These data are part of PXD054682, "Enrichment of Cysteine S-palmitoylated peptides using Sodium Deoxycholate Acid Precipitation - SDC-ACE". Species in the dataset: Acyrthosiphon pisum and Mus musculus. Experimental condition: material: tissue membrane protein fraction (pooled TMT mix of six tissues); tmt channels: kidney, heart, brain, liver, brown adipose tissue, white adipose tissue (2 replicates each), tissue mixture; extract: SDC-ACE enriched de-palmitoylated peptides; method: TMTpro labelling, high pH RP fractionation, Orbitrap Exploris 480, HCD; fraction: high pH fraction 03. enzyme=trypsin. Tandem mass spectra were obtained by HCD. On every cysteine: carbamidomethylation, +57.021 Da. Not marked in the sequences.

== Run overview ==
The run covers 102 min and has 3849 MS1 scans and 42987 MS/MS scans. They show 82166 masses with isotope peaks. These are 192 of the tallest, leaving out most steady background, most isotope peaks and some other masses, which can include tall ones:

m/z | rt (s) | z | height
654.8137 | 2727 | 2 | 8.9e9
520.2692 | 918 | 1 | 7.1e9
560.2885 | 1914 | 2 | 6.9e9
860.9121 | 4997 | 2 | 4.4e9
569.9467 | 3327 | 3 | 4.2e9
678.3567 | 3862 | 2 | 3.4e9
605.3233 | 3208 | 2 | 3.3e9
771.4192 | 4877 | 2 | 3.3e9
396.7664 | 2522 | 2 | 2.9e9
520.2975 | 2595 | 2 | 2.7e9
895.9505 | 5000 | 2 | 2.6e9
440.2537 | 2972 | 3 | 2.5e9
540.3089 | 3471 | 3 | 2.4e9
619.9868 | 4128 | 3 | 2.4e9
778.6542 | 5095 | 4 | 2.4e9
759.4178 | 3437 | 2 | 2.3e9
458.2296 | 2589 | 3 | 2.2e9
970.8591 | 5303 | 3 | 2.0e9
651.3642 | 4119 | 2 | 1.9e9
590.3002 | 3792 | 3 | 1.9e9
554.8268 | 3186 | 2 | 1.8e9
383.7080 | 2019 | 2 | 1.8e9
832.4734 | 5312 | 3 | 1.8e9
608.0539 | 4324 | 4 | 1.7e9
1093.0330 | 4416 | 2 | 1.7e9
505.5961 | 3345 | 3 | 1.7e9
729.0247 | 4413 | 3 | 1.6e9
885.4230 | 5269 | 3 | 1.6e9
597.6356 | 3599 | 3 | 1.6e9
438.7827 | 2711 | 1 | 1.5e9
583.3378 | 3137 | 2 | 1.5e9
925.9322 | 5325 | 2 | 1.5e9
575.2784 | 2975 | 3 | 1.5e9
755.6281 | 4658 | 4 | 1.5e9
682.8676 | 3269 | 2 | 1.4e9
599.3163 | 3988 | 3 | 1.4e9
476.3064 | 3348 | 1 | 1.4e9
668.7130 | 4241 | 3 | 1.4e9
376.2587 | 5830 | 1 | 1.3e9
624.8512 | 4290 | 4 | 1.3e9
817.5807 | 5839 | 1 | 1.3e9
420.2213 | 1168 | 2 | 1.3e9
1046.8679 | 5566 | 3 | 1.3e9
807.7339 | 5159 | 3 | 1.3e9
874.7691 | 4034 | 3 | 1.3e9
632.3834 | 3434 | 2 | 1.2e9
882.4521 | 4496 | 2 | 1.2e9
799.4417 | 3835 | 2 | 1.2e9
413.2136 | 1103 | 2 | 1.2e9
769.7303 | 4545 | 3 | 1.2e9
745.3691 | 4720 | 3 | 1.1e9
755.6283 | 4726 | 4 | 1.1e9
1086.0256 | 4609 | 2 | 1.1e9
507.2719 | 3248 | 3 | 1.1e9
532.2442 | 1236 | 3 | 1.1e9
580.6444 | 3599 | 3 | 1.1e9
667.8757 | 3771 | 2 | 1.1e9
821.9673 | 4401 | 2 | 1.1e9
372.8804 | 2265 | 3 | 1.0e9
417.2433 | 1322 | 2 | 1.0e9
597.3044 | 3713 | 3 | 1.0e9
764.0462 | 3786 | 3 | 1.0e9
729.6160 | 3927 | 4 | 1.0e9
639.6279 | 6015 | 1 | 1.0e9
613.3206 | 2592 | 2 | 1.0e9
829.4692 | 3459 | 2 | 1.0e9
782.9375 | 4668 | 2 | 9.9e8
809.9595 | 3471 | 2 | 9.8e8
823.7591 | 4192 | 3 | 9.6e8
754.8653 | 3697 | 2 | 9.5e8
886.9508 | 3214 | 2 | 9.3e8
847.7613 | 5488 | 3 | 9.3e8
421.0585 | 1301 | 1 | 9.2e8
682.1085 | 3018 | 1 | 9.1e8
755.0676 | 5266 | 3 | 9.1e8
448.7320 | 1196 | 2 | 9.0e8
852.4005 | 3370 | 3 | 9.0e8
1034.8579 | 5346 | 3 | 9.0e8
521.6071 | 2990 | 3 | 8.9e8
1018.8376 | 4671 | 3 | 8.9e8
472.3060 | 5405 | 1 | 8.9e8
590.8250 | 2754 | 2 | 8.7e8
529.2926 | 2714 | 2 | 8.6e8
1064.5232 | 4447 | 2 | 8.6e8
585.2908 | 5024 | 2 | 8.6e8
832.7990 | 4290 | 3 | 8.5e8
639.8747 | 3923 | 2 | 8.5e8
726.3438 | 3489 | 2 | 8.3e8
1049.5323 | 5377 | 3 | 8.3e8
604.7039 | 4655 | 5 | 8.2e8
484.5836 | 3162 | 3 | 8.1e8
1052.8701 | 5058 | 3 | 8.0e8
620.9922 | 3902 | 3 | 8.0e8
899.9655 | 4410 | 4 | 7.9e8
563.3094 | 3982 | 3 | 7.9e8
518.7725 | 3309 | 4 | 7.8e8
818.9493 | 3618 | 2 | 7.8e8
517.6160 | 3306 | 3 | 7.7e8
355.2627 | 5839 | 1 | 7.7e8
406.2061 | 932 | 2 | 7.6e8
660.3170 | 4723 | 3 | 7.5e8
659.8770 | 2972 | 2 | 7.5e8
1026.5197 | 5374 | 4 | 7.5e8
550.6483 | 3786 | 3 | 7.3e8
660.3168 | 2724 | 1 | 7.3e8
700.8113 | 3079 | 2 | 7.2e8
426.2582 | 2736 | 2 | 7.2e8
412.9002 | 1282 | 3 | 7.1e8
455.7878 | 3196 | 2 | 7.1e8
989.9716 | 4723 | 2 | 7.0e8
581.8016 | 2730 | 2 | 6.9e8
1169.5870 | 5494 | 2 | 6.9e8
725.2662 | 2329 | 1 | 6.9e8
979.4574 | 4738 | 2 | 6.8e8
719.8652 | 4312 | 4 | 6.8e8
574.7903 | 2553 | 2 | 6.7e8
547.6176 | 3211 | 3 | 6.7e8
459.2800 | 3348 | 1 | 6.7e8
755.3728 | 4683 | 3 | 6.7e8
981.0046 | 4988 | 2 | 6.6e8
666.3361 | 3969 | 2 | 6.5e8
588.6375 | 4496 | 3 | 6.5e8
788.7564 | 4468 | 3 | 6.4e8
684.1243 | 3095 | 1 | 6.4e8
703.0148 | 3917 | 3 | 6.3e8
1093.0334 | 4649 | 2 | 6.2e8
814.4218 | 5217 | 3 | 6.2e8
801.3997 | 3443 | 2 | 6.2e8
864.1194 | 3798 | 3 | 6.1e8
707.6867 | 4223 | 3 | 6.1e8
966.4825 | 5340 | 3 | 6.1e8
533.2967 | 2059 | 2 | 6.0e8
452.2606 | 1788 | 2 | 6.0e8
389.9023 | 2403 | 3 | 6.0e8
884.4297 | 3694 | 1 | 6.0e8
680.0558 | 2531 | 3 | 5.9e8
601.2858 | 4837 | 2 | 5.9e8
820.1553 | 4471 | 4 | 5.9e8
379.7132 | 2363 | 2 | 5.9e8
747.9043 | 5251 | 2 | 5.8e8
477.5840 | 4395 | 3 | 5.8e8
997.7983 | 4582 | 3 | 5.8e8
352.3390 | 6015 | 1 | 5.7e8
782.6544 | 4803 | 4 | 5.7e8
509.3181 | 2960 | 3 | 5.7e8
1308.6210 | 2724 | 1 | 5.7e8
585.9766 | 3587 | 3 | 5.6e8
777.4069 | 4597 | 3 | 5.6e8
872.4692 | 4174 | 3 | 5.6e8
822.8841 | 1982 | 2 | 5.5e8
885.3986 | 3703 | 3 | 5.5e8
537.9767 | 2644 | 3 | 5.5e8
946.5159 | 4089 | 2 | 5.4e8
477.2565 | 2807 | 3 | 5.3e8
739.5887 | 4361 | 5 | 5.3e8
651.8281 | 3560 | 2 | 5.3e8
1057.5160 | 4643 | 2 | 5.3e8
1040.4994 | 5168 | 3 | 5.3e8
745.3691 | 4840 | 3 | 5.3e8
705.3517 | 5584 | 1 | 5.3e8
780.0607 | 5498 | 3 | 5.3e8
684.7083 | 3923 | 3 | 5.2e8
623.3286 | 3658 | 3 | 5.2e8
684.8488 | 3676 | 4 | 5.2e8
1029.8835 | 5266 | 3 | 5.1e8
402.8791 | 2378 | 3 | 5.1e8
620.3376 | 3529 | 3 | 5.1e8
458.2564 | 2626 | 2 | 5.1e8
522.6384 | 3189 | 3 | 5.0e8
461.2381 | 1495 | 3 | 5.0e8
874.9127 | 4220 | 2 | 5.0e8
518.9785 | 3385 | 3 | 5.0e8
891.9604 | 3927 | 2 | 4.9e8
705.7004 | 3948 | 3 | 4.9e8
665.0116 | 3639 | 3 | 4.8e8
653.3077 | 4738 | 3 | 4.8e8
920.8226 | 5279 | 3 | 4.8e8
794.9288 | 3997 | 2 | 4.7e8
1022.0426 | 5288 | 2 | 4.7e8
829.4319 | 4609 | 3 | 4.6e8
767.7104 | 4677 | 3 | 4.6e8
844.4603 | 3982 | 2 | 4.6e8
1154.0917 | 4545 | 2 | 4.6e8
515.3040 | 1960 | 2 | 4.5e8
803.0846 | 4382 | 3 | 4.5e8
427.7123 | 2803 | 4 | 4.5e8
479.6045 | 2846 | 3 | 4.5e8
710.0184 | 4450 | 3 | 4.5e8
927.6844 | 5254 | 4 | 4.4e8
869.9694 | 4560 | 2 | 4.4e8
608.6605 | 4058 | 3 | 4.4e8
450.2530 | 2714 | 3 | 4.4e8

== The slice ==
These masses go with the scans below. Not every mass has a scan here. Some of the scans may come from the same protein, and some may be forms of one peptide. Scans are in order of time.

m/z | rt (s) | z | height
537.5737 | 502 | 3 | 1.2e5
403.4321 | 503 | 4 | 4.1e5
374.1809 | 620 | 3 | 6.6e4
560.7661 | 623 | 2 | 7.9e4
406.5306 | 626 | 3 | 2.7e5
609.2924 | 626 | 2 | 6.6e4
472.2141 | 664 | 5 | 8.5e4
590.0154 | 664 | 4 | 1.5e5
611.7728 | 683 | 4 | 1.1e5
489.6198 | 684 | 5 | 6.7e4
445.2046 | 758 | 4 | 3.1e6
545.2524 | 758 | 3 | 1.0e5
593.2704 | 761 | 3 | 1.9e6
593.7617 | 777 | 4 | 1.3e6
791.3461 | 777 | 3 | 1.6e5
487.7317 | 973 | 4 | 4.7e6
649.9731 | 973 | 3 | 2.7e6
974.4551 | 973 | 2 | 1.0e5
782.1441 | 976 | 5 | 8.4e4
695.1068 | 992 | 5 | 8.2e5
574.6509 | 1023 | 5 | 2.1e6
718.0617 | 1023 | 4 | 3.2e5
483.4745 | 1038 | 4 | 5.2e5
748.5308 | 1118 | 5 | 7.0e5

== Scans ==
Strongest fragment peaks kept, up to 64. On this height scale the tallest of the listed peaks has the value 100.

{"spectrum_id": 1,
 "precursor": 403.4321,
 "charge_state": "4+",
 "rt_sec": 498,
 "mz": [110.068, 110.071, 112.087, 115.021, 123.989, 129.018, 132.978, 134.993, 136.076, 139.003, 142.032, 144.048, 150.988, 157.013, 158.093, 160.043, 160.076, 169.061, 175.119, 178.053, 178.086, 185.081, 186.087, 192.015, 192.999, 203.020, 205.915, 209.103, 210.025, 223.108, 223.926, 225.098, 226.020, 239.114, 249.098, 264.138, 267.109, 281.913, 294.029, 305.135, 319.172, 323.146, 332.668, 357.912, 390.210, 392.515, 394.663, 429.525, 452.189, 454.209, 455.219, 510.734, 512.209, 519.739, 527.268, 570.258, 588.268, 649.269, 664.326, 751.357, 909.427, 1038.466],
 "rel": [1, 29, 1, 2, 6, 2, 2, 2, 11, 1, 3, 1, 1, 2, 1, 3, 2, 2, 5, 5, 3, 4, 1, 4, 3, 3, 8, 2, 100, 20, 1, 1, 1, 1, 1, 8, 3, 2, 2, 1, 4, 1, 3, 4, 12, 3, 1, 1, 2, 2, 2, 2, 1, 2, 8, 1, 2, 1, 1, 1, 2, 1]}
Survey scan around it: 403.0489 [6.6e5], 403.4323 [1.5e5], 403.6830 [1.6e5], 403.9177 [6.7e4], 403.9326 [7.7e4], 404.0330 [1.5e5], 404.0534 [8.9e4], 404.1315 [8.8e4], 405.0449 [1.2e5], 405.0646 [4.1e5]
Fragment assignments: {"y1 +R": 175.119, "y3 +SG": 319.172, "y4 +A": 390.210, "y5 +H": 527.268, "y5(2+)": 264.138, "y6 +H": 664.326, "y6(2+)": 332.668, "y7 +S": 751.357, "y9 +SA": 909.427, "y9(2+)": 455.219, "y10 +E": 1038.466, "y10(2+)": 519.739, "y11(2+) +H": 588.268, "y11(3+)": 392.515, "y13(3+) +GQ": 454.209, "y1-17": 158.093, "y10-18(2+)": 510.734, "a2": 223.108, "int GQH": 323.146, "int GQHE": 452.189, "immonium H": 110.071, "immonium R-17": 112.087, "immonium Y": 136.076}
Best match: SYGQHESASHHASGR
Confidence: 99%

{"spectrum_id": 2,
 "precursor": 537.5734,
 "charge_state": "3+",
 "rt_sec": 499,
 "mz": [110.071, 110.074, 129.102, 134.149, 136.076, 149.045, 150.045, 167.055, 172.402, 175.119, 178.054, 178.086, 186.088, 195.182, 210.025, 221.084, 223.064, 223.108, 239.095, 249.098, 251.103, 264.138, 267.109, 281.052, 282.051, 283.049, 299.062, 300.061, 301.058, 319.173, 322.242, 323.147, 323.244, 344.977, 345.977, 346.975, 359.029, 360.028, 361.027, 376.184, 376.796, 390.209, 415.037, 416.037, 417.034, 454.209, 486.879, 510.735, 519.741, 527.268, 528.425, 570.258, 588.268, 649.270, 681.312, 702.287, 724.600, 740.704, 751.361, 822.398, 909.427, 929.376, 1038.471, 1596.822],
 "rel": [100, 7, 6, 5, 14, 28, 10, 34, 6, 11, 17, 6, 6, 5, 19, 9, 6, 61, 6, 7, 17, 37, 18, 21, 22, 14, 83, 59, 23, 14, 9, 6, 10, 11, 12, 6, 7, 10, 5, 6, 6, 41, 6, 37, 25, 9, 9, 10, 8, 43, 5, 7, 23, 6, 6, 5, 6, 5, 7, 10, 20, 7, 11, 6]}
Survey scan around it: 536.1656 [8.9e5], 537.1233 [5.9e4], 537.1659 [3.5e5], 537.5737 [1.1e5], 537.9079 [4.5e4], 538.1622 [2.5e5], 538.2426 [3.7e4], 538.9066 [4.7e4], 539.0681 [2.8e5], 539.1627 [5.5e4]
The same neutral mass as scan 1, at another charge and at about the same time. The peaks in common include scan 1's y5, y5(2+), y7, y9, y10, y10(2+), y11(2+) and y13(3+).
Fragment assignments: {"y1 +R": 175.119, "y3 +SG": 319.173, "y4 +A": 390.209, "y5 +H": 527.268, "y5(2+)": 264.138, "y7 +SH": 751.361, "y7(2+)": 376.184, "y8 +A": 822.398, "y9 +S": 909.427, "y10 +E": 1038.471, "y10(2+)": 519.741, "y11(2+) +H": 588.268, "y13(3+) +GQ": 454.209, "b2 +SY": 251.103, "b6": 702.287, "y10-18(2+)": 510.735, "b9-18": 929.376, "a2": 223.108, "int GQ": 186.088, "int HE-18": 249.098, "int HE": 267.109, "int GQH": 323.147, "immonium H": 110.071, "immonium Y": 136.076}
Best match: SYGQHESASHHASGR
Confidence: 99%

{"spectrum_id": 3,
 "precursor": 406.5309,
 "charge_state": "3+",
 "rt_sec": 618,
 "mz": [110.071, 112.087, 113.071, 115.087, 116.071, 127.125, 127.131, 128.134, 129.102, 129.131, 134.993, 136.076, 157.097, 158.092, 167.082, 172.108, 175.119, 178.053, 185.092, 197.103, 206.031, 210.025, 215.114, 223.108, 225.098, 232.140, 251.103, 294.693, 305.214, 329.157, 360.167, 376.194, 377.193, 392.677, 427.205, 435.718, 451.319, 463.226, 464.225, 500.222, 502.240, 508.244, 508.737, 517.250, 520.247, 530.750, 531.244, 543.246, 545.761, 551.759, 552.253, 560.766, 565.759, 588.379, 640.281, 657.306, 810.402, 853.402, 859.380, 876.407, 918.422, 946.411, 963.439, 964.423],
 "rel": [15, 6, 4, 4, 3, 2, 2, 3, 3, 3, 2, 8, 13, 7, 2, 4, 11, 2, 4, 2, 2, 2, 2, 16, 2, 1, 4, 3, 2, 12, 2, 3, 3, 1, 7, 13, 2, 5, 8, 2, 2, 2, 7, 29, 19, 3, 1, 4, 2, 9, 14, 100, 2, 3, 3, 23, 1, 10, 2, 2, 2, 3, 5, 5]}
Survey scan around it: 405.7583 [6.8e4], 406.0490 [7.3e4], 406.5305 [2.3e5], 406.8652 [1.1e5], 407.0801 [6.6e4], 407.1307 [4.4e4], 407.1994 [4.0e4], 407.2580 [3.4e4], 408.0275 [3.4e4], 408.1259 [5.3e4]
Fragment assignments: {"y1 +R": 175.119, "y2 +G": 232.140, "y4 +GS": 376.194, "y5 +S": 463.226, "y6 +G": 520.247, "y7 +H": 657.306, "y7(2+)": 329.157, "y9(2+) +GR": 435.718, "y10(2+) +Y": 517.250, "y11(2+) +S": 560.766, "b2 +PS": 185.092, "y1-17": 158.092, "y2-17": 215.114, "y6-18": 502.240, "y7-17": 640.281, "y9-17": 853.402, "y9-17(2+)": 427.205, "y10-18(2+)": 508.244, "y10-17(2+)": 508.737, "y11-18(2+)": 551.759, "y11-17(2+)": 552.253, "b2-18": 167.082, "a2": 157.097, "int SY-28": 223.108, "int SY": 251.103, "int YGR": 377.193, "int SYGR": 464.225, "immonium H": 110.071, "immonium R-17": 112.087, "immonium Y": 136.076}
Best match: PSYGRHGSGSGR
Confidence: 99%

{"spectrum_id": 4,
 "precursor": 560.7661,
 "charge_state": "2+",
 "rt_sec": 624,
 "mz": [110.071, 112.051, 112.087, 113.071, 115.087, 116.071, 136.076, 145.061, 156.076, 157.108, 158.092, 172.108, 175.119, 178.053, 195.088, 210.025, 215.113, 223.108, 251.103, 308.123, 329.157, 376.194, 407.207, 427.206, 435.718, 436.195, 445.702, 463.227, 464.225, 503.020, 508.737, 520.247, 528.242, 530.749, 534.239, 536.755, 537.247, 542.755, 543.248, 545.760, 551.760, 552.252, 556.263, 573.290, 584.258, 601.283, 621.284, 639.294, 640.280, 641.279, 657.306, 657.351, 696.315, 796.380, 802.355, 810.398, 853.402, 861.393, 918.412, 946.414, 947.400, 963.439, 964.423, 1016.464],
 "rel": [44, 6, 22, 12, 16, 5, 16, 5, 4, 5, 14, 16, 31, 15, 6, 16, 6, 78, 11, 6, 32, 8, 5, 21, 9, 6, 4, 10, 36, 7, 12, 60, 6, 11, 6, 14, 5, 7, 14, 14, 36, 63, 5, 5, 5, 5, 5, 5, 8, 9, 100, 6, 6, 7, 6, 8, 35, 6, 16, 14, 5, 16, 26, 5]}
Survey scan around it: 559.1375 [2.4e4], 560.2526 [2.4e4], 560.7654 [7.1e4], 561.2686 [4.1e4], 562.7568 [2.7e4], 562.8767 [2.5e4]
Compared with scan 3, the neutral mass is about 97.05 Da lighter. Recurring here: that scan's y1, y4, y5, y6, y7, y7(2+) and y9(2+).
Fragment assignments: {"y1 +R": 175.119, "y4 +GSG": 376.194, "y5 +S": 463.227, "y6 +G": 520.247, "y7 +H": 657.306, "y7(2+)": 329.157, "y8(2+) +R": 407.207, "y9(2+) +G": 435.718, "b2 +SY": 251.103, "b3 +G": 308.123, "b4 +R": 464.225, "b5 +H": 601.283, "b8 +GSG": 802.355, "b10 +SG": 946.414, "y1-18": 157.108, "y1-17": 158.092, "y2-17": 215.113, "y7-18": 639.294, "y7-17": 640.280, "y8-17": 796.380, "y9-17": 853.402, "y9-17(2+)": 427.206, "y10-17": 1016.464, "y10-17(2+)": 508.737, "b5-17": 584.258, "b6-17": 641.279, "b9-18(2+)": 436.195, "a2": 223.108, "a5": 573.290, "a10": 918.412, "p-18(2+)": 551.760, "p-17(2+)": 552.252, "int GS": 145.061, "int HG": 195.088, "immonium H": 110.071, "immonium R-17": 112.087, "immonium Y": 136.076}
Best match: SYGRHGSGSGR
Confidence: 99%

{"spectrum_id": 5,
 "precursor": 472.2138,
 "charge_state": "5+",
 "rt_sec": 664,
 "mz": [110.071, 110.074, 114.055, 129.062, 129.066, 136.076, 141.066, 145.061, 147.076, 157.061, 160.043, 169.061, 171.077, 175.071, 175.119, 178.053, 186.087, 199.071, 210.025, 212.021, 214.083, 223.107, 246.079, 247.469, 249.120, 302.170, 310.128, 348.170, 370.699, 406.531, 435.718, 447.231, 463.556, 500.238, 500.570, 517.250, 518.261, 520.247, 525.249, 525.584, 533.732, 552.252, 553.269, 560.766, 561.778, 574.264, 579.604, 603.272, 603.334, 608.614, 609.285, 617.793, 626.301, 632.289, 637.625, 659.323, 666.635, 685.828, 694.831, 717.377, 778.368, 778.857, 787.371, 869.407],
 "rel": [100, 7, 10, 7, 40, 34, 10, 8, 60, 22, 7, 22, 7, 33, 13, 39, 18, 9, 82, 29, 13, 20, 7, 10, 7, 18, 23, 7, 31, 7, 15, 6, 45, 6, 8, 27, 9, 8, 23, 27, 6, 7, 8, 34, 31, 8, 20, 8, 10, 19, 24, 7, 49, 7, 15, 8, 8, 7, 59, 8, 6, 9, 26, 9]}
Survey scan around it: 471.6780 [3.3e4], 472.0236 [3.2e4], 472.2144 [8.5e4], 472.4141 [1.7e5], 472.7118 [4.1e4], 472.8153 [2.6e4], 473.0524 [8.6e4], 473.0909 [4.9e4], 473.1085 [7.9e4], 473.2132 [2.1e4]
Fragment assignments: {"y1 +R": 175.119, "y6": 603.334, "y6(2+)": 302.170, "y7(2+) +H": 370.699, "y7(3+)": 247.469, "y10(2+) +ASH": 518.261, "y11(2+) +S": 561.778, "y12(2+) +E": 626.301, "y13(2+) +H": 694.831, "y13(3+)": 463.556, "y15(2+) +GQ": 787.371, "y15(3+)": 525.249, "y16(3+) +Y": 579.604, "y17(3+) +S": 608.614, "y18(3+) +S": 637.625, "y19(3+) +S": 666.635, "b2 +SS": 175.071, "y11-17(2+)": 553.269, "y12-17(2+)": 617.793, "y13-18(2+)": 685.828, "y15-18(2+)": 778.368, "y15-17(2+)": 778.857, "b2-18": 157.061, "b3-18": 214.083, "a2": 147.076, "int SG": 145.061, "int GQ": 186.087, "immonium H": 110.071, "immonium Y": 136.076, "y15(3+) M+1": 525.584}
Best match: SSGQSSSYGQHESASHHASGRGR
Confidence: 99%

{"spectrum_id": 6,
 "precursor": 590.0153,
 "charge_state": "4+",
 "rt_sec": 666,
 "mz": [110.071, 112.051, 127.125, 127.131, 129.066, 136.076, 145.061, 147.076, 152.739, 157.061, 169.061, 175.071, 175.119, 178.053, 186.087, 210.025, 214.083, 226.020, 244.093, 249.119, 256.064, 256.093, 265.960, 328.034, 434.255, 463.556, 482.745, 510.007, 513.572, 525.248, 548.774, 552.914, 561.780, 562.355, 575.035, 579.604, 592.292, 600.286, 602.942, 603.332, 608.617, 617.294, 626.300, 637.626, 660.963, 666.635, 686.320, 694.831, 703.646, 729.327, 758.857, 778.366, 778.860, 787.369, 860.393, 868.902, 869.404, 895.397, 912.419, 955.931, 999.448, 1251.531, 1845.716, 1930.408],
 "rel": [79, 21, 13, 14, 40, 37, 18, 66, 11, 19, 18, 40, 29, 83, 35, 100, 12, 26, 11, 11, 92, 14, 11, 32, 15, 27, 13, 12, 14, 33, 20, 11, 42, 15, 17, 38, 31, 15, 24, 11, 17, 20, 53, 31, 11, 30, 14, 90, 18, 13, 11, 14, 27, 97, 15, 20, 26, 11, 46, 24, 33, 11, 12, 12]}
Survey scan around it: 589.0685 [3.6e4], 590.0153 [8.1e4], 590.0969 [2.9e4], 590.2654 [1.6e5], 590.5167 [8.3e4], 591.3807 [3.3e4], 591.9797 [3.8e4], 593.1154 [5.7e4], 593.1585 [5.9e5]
The same neutral mass as scan 5, at another charge and at about the same time. Shared peaks include scan 5's y13(2+), y13(3+), y15(2+), y15(3+), y16(3+), y17(3+), y18(3+) and y19(3+).
Fragment assignments: {"y1 +R": 175.119, "y6": 603.332, "y9(2+) +SHH": 482.745, "y11(2+) +SA": 561.780, "y12(2+) +E": 626.300, "y13(2+) +H": 694.831, "y13(3+)": 463.556, "y14(2+) +Q": 758.857, "y15(2+) +G": 787.369, "y15(3+)": 525.248, "y16(2+) +Y": 868.902, "y16(3+)": 579.604, "y17(2+) +S": 912.419, "y17(3+)": 608.617, "y18(2+) +S": 955.931, "y18(3+)": 637.626, "y19(2+) +S": 999.448, "y19(3+)": 666.635, "b2 +SS": 175.071, "y12-18(2+)": 617.294, "y13-17(2+)": 686.320, "y15-18(2+)": 778.366, "y15-17(2+)": 778.860, "y16-17(2+)": 860.393, "b2-18": 157.061, "b3-18": 214.083, "a2": 147.076, "int SG": 145.061, "int GQ": 186.087, "immonium H": 110.071, "immonium Y": 136.076, "y16(2+) M+1": 869.404}
Best match: SSGQSSSYGQHESASHHASGRGR
Confidence: 99%

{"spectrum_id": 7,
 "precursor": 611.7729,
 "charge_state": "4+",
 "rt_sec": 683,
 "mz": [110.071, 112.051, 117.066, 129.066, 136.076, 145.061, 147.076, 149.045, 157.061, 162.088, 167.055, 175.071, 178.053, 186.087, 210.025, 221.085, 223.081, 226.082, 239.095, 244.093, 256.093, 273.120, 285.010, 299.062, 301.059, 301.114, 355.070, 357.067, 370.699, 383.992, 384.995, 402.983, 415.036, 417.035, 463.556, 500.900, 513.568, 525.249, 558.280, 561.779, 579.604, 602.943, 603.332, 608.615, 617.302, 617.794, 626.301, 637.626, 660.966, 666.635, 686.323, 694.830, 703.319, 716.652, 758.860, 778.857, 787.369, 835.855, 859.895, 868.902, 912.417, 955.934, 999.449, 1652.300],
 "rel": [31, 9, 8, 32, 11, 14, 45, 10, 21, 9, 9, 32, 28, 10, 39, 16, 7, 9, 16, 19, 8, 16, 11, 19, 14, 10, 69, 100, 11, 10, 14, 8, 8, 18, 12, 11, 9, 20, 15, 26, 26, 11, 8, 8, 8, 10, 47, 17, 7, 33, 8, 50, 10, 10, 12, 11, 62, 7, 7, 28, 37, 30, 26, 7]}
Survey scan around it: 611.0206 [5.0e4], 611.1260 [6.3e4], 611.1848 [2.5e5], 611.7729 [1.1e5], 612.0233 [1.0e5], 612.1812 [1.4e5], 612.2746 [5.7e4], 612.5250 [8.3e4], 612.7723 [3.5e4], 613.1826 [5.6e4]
Against scan 5, the neutral mass is about 87.03 Da heavier. Recurring here: scan 5's y13(2+), y13(3+), y15(2+), y15(3+), y16(3+), y17(3+), y18(3+) and y19(3+).
Fragment assignments: {"y6": 603.332, "y7(2+) +H": 370.699, "y11(2+)": 561.779, "y12(2+) +E": 626.301, "y13(2+) +H": 694.830, "y13(3+)": 463.556, "y14(2+) +Q": 758.860, "y15(2+) +G": 787.369, "y15(3+)": 525.249, "y16(2+) +Y": 868.902, "y16(3+)": 579.604, "y17(2+) +S": 912.417, "y17(3+)": 608.615, "y18(2+) +S": 955.934, "y18(3+)": 637.626, "y19(2+) +S": 999.449, "y19(3+)": 666.635, "b2 +SS": 175.071, "y12-18(2+)": 617.302, "y13-17(2+)": 686.323, "y15-17(2+)": 778.857, "y16-18(2+)": 859.895, "b2-18": 157.061, "b3-18": 244.093, "b4-18": 301.114, "a2": 147.076, "int SG-28": 117.066, "int SG": 145.061, "int GQ": 186.087, "int SGQ": 273.120, "immonium H": 110.071, "immonium Y": 136.076}
Best match: SSSGQSSSYGQHESASHHASGRGR
Confidence: 99%

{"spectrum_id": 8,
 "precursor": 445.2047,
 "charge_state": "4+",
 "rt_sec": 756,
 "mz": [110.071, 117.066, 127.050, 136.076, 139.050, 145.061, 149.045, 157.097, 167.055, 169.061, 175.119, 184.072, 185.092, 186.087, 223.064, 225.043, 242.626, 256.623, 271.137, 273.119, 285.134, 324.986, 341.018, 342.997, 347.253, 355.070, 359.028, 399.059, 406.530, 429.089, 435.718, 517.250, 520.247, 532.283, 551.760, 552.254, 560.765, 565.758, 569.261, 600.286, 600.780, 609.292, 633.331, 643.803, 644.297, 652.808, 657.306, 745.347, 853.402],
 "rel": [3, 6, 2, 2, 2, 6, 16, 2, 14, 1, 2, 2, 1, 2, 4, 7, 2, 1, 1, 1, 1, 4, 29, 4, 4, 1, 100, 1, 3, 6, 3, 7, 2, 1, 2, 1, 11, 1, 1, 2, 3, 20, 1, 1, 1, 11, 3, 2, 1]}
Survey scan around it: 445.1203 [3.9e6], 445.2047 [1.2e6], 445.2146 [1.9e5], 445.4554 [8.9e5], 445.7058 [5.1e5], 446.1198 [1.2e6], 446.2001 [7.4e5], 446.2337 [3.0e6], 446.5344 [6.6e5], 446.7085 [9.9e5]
Relative to scan 3, this peptide measures about 560.22 Da heavier. Recurring here: that scan's y1, y6, y7, y9(2+), y10(2+) and y11(2+).
Fragment assignments: {"y1 +R": 175.119, "y6": 520.247, "y7 +H": 657.306, "y9(2+) +GR": 435.718, "y10(2+) +Y": 517.250, "y11(2+) +S": 560.765, "y12(2+) +P": 609.292, "y12(3+)": 406.530, "y13(2+) +S": 652.808, "y15(2+) +GQ": 745.347, "b2 +GS": 145.061, "y9-17": 853.402, "y11-18(2+)": 551.760, "y12-18(2+)": 600.286, "y12-17(2+)": 600.780, "y13-18(2+)": 643.803, "y13-17(2+)": 644.297, "b2-18": 127.050, "b3-18": 184.072, "a2": 117.066, "int SGQ": 273.119, "immonium H": 110.071, "immonium Y": 136.076}
Best match: GSGSGQSPSYGRHGSGSGR
Confidence: 99%

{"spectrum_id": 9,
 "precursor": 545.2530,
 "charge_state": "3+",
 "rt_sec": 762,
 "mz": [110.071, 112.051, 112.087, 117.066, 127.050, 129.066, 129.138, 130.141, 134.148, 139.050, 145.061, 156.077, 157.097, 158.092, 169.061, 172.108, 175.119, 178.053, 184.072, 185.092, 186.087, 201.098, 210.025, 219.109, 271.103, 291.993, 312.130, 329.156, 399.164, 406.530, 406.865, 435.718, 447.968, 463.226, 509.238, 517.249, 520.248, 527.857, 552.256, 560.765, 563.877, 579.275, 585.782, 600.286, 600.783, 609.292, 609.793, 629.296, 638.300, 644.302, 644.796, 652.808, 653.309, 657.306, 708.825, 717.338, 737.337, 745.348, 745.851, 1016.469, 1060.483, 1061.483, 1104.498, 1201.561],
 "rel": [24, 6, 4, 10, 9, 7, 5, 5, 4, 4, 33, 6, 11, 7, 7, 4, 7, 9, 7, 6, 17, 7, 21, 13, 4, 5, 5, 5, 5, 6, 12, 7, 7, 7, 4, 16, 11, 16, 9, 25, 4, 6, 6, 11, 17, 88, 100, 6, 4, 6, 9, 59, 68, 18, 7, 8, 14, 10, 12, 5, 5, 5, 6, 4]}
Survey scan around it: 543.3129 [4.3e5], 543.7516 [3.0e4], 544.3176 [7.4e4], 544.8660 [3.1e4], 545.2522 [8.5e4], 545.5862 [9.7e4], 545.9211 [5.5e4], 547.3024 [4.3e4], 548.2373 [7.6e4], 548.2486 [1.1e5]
Relative to scan 8, this peptide measures about 144.05 Da lighter. The two peak together, so the shorter may have broken off the longer in the ion source. Recurring here: scan 8's y6, y7, y9(2+), y10(2+), y11(2+), y12(2+), y13(2+) and y15(2+).
Fragment assignments: {"y1 +R": 175.119, "y5": 463.226, "y6 +G": 520.248, "y7 +H": 657.306, "y7(2+)": 329.156, "y9(2+) +GR": 435.718, "y10(2+) +Y": 517.249, "y11(2+) +S": 560.765, "y12(2+) +P": 609.292, "y13(2+) +S": 652.808, "y15(2+) +GQ": 745.348, "b2 +GS": 145.061, "y1-17": 158.092, "y10-17": 1016.469, "y11-17(2+)": 552.256, "y12-18(2+)": 600.286, "y12-17(2+)": 600.783, "b2-18": 127.050, "b3-18": 184.072, "b4-18": 312.130, "b5-18": 399.164, "a2": 117.066, "int SP-28": 157.097, "int SP": 185.092, "int GQ": 186.087, "immonium H": 110.071, "immonium R-17": 112.087, "y12(2+) M+1": 609.793, "y13(2+) M+1": 653.309, "y15(2+) M+1": 745.851}
Best match: GSGQSPSYGRHGSGSGR
Confidence: 99%

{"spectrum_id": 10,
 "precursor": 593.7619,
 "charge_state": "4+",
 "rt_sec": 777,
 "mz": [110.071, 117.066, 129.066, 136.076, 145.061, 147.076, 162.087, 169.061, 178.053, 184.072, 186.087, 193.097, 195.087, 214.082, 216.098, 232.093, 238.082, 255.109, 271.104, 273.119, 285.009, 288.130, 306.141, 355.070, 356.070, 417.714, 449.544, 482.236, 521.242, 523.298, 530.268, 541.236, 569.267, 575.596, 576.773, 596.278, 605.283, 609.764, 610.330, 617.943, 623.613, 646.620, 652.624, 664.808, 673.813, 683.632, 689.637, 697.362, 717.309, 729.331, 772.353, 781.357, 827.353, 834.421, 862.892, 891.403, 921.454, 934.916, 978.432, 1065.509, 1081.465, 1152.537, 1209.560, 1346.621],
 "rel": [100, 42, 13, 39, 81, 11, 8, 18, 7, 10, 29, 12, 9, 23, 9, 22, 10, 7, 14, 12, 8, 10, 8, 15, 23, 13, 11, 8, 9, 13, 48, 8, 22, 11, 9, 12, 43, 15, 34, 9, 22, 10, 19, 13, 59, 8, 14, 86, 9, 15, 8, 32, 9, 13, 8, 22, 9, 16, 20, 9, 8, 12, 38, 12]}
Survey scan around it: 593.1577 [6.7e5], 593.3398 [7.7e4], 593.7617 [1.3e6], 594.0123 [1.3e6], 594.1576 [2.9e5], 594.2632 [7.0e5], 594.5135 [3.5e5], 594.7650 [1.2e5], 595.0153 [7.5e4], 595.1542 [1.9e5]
Fragment assignments: {"y4": 523.298, "y5 +S": 610.330, "y6 +S": 697.362, "y7 +H": 834.421, "y7(2+)": 417.714, "y8 +S": 921.454, "y10 +GS": 1065.509, "y11 +S": 1152.537, "y11(2+)": 576.773, "y12 +G": 1209.560, "y12(2+)": 605.283, "y13 +H": 1346.621, "y13(2+)": 673.813, "y13(3+)": 449.544, "y15(2+) +SQ": 781.357, "y15(3+)": 521.242, "y16(2+) +Y": 862.892, "y16(3+)": 575.596, "y17(2+) +G": 891.403, "y18(2+) +S": 934.916, "y18(3+)": 623.613, "y19(2+) +S": 978.432, "y19(3+)": 652.624, "b2 +SG": 145.061, "b3 +S": 232.093, "y12-18(2+)": 596.278, "y13-18(2+)": 664.808, "y14-17(2+)": 729.331, "y15-18(2+)": 772.353, "b3-18": 214.082, "b4-18": 271.104, "a2": 117.066, "int GQ": 186.087, "int HG": 195.087, "int QS": 216.098, "int SGQ-18": 255.109, "int SGQ": 273.119, "immonium H": 110.071, "immonium Y": 136.076}
Best match: SGSGQSSGYSQHGSGSSHSSGYRK
Confidence: 99%

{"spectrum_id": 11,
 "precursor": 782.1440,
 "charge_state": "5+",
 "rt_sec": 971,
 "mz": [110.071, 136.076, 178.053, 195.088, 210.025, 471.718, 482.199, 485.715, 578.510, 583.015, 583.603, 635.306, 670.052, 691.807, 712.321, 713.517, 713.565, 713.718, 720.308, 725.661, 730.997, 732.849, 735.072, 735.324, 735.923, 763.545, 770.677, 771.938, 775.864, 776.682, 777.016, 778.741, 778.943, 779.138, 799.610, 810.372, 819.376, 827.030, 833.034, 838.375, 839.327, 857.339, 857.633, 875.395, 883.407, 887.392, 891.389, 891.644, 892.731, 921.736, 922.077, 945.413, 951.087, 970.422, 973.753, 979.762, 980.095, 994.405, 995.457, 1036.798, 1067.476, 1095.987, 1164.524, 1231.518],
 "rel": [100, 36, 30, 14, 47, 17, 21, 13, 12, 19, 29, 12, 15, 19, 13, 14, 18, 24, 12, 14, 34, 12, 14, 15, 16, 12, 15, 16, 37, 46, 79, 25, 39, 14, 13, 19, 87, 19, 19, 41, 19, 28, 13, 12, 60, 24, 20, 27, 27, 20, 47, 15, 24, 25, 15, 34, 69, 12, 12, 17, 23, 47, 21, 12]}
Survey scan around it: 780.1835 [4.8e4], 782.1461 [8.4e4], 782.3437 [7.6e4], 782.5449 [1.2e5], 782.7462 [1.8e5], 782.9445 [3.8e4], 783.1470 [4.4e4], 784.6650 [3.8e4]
Fragment assignments: {"y13(2+)": 635.306, "y16(2+) +SGH": 775.864, "y17(2+) +S": 819.376, "y18(2+) +Q": 883.407, "y20(2+) +SH": 995.457, "y22(2+) +SG": 1067.476, "y23(2+) +G": 1095.987, "y23(3+)": 730.997, "y24(2+) +H": 1164.524, "y24(3+)": 776.682, "y26(3+) +GQ": 838.375, "y27(3+) +Y": 892.731, "y28(3+) +S": 921.736, "y30(3+) +SS": 979.762, "b4": 482.199, "b9": 857.339, "b10 +L": 970.422, "b10(2+)": 485.715, "b13 +SSS": 1231.518, "y17-18(2+)": 810.372, "b9-18": 839.327, "b21-17(2+)": 994.405, "p-17(5+)": 778.741, "int HG": 195.088, "immonium H": 110.071, "immonium Y": 136.076, "y24(3+) M+1": 777.016, "p-17(5+) M+1": 778.943, "p-17(5+) M+2": 779.138, "y28(3+) M+1": 922.077, "y30(3+) M+1": 980.095}
Best match: SEQHGSSSGLSSSYGQHGSGSHQSSGHGRQGSGSGHSPSR
Confidence: 90%

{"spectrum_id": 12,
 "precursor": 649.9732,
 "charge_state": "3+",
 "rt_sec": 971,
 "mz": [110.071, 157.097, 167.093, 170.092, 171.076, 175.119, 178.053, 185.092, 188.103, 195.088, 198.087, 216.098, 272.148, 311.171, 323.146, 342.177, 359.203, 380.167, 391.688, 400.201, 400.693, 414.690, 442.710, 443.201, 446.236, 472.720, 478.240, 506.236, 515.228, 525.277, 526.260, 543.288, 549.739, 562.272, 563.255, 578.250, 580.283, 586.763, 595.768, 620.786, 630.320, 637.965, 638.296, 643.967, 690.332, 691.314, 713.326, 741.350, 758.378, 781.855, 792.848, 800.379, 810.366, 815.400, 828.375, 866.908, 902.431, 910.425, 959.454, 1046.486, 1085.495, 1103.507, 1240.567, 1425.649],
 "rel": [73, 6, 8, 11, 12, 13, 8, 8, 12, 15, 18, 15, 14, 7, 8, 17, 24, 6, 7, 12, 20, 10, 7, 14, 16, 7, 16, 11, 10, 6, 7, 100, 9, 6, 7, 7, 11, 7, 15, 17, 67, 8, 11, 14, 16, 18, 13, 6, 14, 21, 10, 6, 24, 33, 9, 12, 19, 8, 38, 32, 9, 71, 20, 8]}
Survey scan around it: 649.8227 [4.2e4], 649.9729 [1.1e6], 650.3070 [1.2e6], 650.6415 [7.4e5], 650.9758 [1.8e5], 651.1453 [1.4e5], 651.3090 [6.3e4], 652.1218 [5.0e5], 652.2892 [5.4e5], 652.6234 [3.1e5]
Fragment assignments: {"y1 +R": 175.119, "y3 +PS": 359.203, "y4 +S": 446.236, "y5 +P": 543.288, "y5(2+)": 272.148, "y6 +S": 630.320, "y7 +Q": 758.378, "y8 +G": 815.400, "y10 +GS": 959.454, "y12 +GS": 1103.507, "y13 +H": 1240.567, "y13(2+)": 620.786, "y15 +GQ": 1425.649, "y15(2+)": 713.326, "y16(2+) +H": 781.855, "y17(2+) +G": 810.366, "y18(2+) +L": 866.908, "y19(2+) +S": 910.425, "b2 +QS": 216.098, "b6": 580.283, "b13(2+)": 595.768, "y3-17": 342.177, "y5-18": 525.277, "y5-17": 526.260, "y7-17": 741.350, "y12-18": 1085.495, "b2-18": 198.087, "b3-18": 311.171, "b5-17": 506.236, "b6-18": 562.272, "b6-17": 563.255, "b7-18": 690.332, "b7-17": 691.314, "b8-17": 828.375, "b8-17(2+)": 414.690, "b9-18(2+)": 442.710, "b9-17(2+)": 443.201, "b11-17(2+)": 515.228, "b13-18(2+)": 586.763, "a2": 188.103, "p-18(3+)": 643.967, "int SP-28": 157.097, "int GH-28": 167.093, "int SP": 185.092, "int GH": 195.088, "int HGQ": 323.146, "int GHGQ": 380.167, "immonium H": 110.071}
Best match: QSLGHGQHGSGSGQSPSPSR
Confidence: 99%

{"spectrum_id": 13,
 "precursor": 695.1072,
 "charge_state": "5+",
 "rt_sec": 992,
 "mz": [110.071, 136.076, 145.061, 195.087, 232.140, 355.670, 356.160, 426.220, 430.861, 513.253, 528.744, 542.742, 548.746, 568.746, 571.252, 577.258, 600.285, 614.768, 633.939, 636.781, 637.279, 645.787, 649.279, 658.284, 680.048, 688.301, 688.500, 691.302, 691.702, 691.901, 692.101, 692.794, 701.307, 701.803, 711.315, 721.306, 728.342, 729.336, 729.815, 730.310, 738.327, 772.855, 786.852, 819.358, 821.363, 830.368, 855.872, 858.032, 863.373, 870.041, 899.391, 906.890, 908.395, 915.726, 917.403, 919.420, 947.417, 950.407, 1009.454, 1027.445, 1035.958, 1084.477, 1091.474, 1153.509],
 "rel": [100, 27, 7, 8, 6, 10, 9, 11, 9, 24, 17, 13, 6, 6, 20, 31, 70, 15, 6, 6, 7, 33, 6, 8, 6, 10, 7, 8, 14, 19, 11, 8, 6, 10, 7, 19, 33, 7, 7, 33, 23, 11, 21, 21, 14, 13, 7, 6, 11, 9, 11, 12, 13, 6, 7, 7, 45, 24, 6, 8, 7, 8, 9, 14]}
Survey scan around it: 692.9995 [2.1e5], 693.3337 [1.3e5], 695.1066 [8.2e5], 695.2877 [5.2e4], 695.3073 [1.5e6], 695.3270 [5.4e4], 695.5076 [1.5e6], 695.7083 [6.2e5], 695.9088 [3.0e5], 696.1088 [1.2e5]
Fragment assignments: {"y2 +GR": 232.140, "y4 +GH": 426.220, "y5 +S": 513.253, "y6 +S": 600.285, "y7 +Q": 728.342, "y10 +GSH": 1009.454, "y11(2+) +S": 548.746, "y12 +G": 1153.509, "y12(2+)": 577.258, "y13(2+) +H": 645.787, "y13(3+)": 430.861, "y15(2+) +GQ": 738.327, "y17(2+) +SY": 863.373, "y18(2+) +S": 906.890, "y19(2+) +S": 950.407, "y19(3+)": 633.939, "b2 +SG": 145.061, "b8": 819.358, "b9 +Q": 947.417, "b10 +H": 1084.477, "b10(2+)": 542.742, "b11(2+) +G": 571.252, "b12(2+) +S": 614.768, "b13(2+) +S": 658.284, "b14(2+) +S": 701.803, "b15(2+) +G": 730.310, "b16(2+) +L": 786.852, "b17(2+) +S": 830.368, "b19(2+) +SS": 917.403, "b21(2+) +YG": 1027.445, "b22(2+) +Q": 1091.474, "y7-17": 711.315, "y7-18(2+)": 355.670, "y7-17(2+)": 356.160, "y12-17(2+)": 568.746, "y13-18(2+)": 636.781, "y13-17(2+)": 637.279, "y14-17(2+)": 701.307, "y15-17(2+)": 729.815, "b13-18(2+)": 649.279, "b14-18(2+)": 692.794, "b15-18(2+)": 721.306, "b17-18(2+)": 821.363, "b19-18(2+)": 908.395, "a9": 919.420, "p-17(5+)": 691.702, "int HG": 195.087, "immonium H": 110.071, "immonium Y": 136.076, "p-17(5+) M+1": 691.901, "p-17(5+) M+2": 692.101}
Best match: SGQSSRSEQHGSSSGLSSSYGQHGSGSHQSSGHGR
Confidence: 99%

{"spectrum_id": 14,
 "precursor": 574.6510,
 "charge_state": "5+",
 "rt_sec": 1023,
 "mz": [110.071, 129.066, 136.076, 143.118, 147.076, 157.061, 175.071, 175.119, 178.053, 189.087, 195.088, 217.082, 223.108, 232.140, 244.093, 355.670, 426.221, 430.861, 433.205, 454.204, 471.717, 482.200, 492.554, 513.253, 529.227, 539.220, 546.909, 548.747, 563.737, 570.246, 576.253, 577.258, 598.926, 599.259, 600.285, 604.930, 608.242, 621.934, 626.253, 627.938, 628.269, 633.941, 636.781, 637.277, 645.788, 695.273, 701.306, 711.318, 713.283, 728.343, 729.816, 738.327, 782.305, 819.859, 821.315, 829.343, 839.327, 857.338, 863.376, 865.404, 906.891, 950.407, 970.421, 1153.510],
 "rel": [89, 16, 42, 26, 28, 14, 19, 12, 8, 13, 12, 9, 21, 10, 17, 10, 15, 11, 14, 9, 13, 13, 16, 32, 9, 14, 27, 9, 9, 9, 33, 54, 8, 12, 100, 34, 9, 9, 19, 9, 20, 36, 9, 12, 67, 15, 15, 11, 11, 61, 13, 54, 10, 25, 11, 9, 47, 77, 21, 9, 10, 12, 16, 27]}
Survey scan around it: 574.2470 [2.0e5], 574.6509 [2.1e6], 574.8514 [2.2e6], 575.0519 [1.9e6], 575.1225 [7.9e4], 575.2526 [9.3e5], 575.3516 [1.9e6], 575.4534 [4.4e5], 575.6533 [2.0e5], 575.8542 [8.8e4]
Compared with scan 13, this peptide measures about 602.28 Da lighter. Shared peaks include scan 13's y12(2+), y13(2+), y13(3+), y15(2+), y17(2+), y18(2+), y19(2+) and y19(3+). Shifted by that mass, divided by the ion's charge: scan 13's b8 to 217.082 (b2 here), b10 to 482.200 (b4 here), b17(2+) to 529.227 (b11(2+) here).
Fragment assignments: {"y1 +R": 175.119, "y2 +G": 232.140, "y4 +GH": 426.221, "y5 +S": 513.253, "y6 +S": 600.285, "y7 +Q": 728.343, "y8 +H": 865.404, "y8(2+)": 433.205, "y11(2+) +SGS": 548.747, "y12 +G": 1153.510, "y12(2+)": 577.258, "y13(2+) +H": 645.788, "y13(3+)": 430.861, "y15(2+) +GQ": 738.327, "y15(3+)": 492.554, "y16(2+) +Y": 819.859, "y16(3+)": 546.909, "y17(2+) +S": 863.376, "y18(2+) +S": 906.891, "y18(3+)": 604.930, "y19(2+) +S": 950.407, "y19(3+)": 633.941, "b2 +SE": 217.082, "b4 +QH": 482.200, "b5 +G": 539.220, "b6 +S": 626.253, "b7 +S": 713.283, "b9 +SG": 857.338, "b10 +L": 970.421, "b11(2+) +S": 529.227, "y7-17": 711.318, "y7-18(2+)": 355.670, "y13-18(2+)": 636.781, "y13-17(2+)": 637.277, "y14-17(2+)": 701.306, "y15-17(2+)": 729.816, "b6-18": 608.242, "b7-18": 695.273, "b8-18": 782.305, "b9-18": 839.327, "b12-18(2+)": 563.737, "a2": 189.087, "a4": 454.204, "a9": 829.343, "int SS-28": 147.076, "int SS-18": 157.061, "int SS": 175.071, "int HG": 195.088, "immonium H": 110.071, "immonium Y": 136.076}
Best match: SEQHGSSSGLSSSYGQHGSGSHQSSGHGR
Confidence: 99%

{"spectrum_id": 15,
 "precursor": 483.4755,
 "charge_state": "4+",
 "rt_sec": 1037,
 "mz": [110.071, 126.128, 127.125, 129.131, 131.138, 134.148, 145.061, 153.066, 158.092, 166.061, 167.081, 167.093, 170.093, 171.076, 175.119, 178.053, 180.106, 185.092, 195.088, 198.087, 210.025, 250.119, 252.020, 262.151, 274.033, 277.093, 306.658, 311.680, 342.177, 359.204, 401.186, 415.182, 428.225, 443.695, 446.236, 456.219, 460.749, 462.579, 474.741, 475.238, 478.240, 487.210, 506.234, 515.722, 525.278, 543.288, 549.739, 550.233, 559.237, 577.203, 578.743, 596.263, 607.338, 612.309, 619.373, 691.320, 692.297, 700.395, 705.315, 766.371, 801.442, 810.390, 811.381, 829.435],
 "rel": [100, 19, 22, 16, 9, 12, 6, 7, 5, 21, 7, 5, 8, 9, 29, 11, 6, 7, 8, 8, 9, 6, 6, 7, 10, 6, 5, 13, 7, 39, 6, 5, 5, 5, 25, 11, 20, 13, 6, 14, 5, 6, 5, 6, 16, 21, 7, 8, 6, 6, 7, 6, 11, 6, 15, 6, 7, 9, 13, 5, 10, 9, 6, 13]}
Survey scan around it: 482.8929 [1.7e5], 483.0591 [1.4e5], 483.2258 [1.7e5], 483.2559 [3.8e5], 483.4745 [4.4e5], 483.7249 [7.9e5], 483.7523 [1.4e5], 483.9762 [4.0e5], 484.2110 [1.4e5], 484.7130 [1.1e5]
Relative to scan 12, this peptide measures about 17.02 Da lighter. Recurring here: that scan's y1, y3, y4 and y5.
Fragment assignments: {"y1 +R": 175.119, "y2 +S": 262.151, "y3 +P": 359.204, "y3(2+)": 180.106, "y4 +S": 446.236, "y5 +P": 543.288, "b5": 506.234, "b7 +GQ": 691.320, "y1-17": 158.092, "y3-17": 342.177, "y4-18": 428.225, "y5-18": 525.278, "y6-18": 612.309, "y6-18(2+)": 306.658, "b12-18(2+)": 549.739, "b12-17(2+)": 550.233, "b13-17(2+)": 578.743, "a2": 171.076, "a5": 478.240, "int GS": 145.061, "int SP-18": 167.081, "int GH-28": 167.093, "int SP": 185.092, "int GH": 195.088, "immonium H": 110.071}
Best match: [Gln->pyro-Glu]-QSLGHGQHGSGSGQSPSPSR
Confidence: 90%

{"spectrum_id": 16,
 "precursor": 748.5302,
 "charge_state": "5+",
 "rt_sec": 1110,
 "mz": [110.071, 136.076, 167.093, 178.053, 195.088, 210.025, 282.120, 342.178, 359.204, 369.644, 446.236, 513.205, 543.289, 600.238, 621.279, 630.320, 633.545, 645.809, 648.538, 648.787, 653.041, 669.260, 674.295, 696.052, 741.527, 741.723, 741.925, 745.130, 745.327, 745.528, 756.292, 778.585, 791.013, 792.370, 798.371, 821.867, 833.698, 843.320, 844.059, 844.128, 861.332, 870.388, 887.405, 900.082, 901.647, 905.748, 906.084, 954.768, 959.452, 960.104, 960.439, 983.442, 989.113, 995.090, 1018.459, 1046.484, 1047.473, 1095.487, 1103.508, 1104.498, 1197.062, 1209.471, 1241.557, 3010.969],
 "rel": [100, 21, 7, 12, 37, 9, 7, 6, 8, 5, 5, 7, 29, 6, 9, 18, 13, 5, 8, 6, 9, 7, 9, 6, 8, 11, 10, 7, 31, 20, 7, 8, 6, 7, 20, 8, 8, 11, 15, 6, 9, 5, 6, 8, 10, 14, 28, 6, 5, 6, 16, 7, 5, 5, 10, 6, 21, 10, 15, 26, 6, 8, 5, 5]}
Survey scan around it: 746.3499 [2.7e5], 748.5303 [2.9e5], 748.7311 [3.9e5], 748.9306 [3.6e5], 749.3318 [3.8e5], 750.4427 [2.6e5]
Relative to scan 12, the neutral mass is about 1790.72 Da heavier. Recurring here: that scan's y3, y4, y5 and y6.
Fragment assignments: {"y3 +PSR": 359.204, "y4 +S": 446.236, "y5 +P": 543.289, "y6 +S": 630.320, "y10": 960.439, "y11 +S": 1047.473, "y12 +G": 1104.498, "y13 +H": 1241.557, "y13(2+)": 621.279, "y25(2+)": 1197.062, "y25(3+)": 798.371, "y26(3+) +H": 844.059, "y28(3+) +GQ": 905.748, "y29(3+) +Y": 960.104, "y30(3+) +S": 989.113, "b2 +HG": 195.088, "b3 +S": 282.120, "b6 +SSG": 513.205, "b7 +S": 600.238, "b10 +SSS": 861.332, "b13 +YGQ": 1209.471, "y3-17": 342.178, "b8-18": 669.260, "b9-18": 756.292, "b10-18": 843.320, "a2": 167.093, "p-17(5+)": 745.130, "immonium H": 110.071, "immonium Y": 136.076, "p-17(5+) M+1": 745.327, "p-17(5+) M+2": 745.528, "y28(3+) M+1": 906.084}
Best match: HGSSSGSSSSYGQHGSGSRQSLGHGQHGSGSGQ[Deamidated]SPSPSR
Confidence: 80%
Next best: something else 20%

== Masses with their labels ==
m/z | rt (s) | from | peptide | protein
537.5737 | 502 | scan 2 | SYGQHESASHHASGR | HRNR of Homo sapiens, a contaminant
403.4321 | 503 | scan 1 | SYGQHESASHHASGR | HRNR of Homo sapiens, a contaminant
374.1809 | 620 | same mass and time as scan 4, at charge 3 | SYGRHGSGSGR | HRNR of Homo sapiens, a contaminant
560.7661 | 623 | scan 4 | SYGRHGSGSGR | HRNR of Homo sapiens, a contaminant
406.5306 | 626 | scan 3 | PSYGRHGSGSGR | HRNR of Homo sapiens, a contaminant
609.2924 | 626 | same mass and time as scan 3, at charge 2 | PSYGRHGSGSGR | HRNR of Homo sapiens, a contaminant
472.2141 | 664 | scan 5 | SSGQSSSYGQHESASHHASGRGR | HRNR of Homo sapiens, a contaminant
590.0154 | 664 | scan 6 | SSGQSSSYGQHESASHHASGRGR | HRNR of Homo sapiens, a contaminant
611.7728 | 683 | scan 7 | SSSGQSSSYGQHESASHHASGRGR | HRNR of Homo sapiens, a contaminant
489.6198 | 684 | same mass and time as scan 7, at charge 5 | SSSGQSSSYGQHESASHHASGRGR | HRNR of Homo sapiens, a contaminant
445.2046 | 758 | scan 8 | GSGSGQSPSYGRHGSGSGR | HRNR of Homo sapiens, a contaminant
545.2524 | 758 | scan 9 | GSGQSPSYGRHGSGSGR | HRNR of Homo sapiens, a contaminant
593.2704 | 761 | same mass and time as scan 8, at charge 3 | GSGSGQSPSYGRHGSGSGR | HRNR of Homo sapiens, a contaminant
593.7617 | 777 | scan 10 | SGSGQSSGYSQHGSGSSHSSGYRK | HRNR of Homo sapiens, a contaminant
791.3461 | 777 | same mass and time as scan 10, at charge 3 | SGSGQSSGYSQHGSGSSHSSGYRK | HRNR of Homo sapiens, a contaminant
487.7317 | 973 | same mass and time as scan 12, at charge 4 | QSLGHGQHGSGSGQSPSPSR | HRNR of Homo sapiens, a contaminant
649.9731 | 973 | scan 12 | QSLGHGQHGSGSGQSPSPSR | HRNR of Homo sapiens, a contaminant
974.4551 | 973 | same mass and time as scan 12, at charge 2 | QSLGHGQHGSGSGQSPSPSR | HRNR of Homo sapiens, a contaminant
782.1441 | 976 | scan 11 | SEQHGSSSGLSSSYGQHGSGSHQSSGHGRQGSGSGHSPSR | HRNR of Homo sapiens, a contaminant
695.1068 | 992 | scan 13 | SGQSSRSEQHGSSSGLSSSYGQHGSGSHQSSGHGR | HRNR of Homo sapiens, a contaminant
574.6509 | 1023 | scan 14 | SEQHGSSSGLSSSYGQHGSGSHQSSGHGR | HRNR of Homo sapiens, a contaminant
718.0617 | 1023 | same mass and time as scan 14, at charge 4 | SEQHGSSSGLSSSYGQHGSGSHQSSGHGR | HRNR of Homo sapiens, a contaminant
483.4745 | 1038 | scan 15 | [Gln->pyro-Glu]-QSLGHGQHGSGSGQSPSPSR | HRNR of Homo sapiens, a contaminant
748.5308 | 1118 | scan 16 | HGSSSGSSSSYGQHGSGSRQSLGHGQHGSGSGQ[Deamidated]SPSPSR (uncertain) | HRNR of Homo sapiens, a contaminant, if the peptide is right

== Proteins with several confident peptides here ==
- Scans 1, 2, 3, 4, 5, 6, 7, 8, 9, 10, 11, 12, 13, 14 and 15: 12 peptides of Hornerin (HRNR, Q86YZ3, Homo sapiens), a common contaminant. These scans cover residues 705-728, 733-778, 859-882, 897-915 and 992-1011 of its 2850 residues. Scan 16 may belong here too.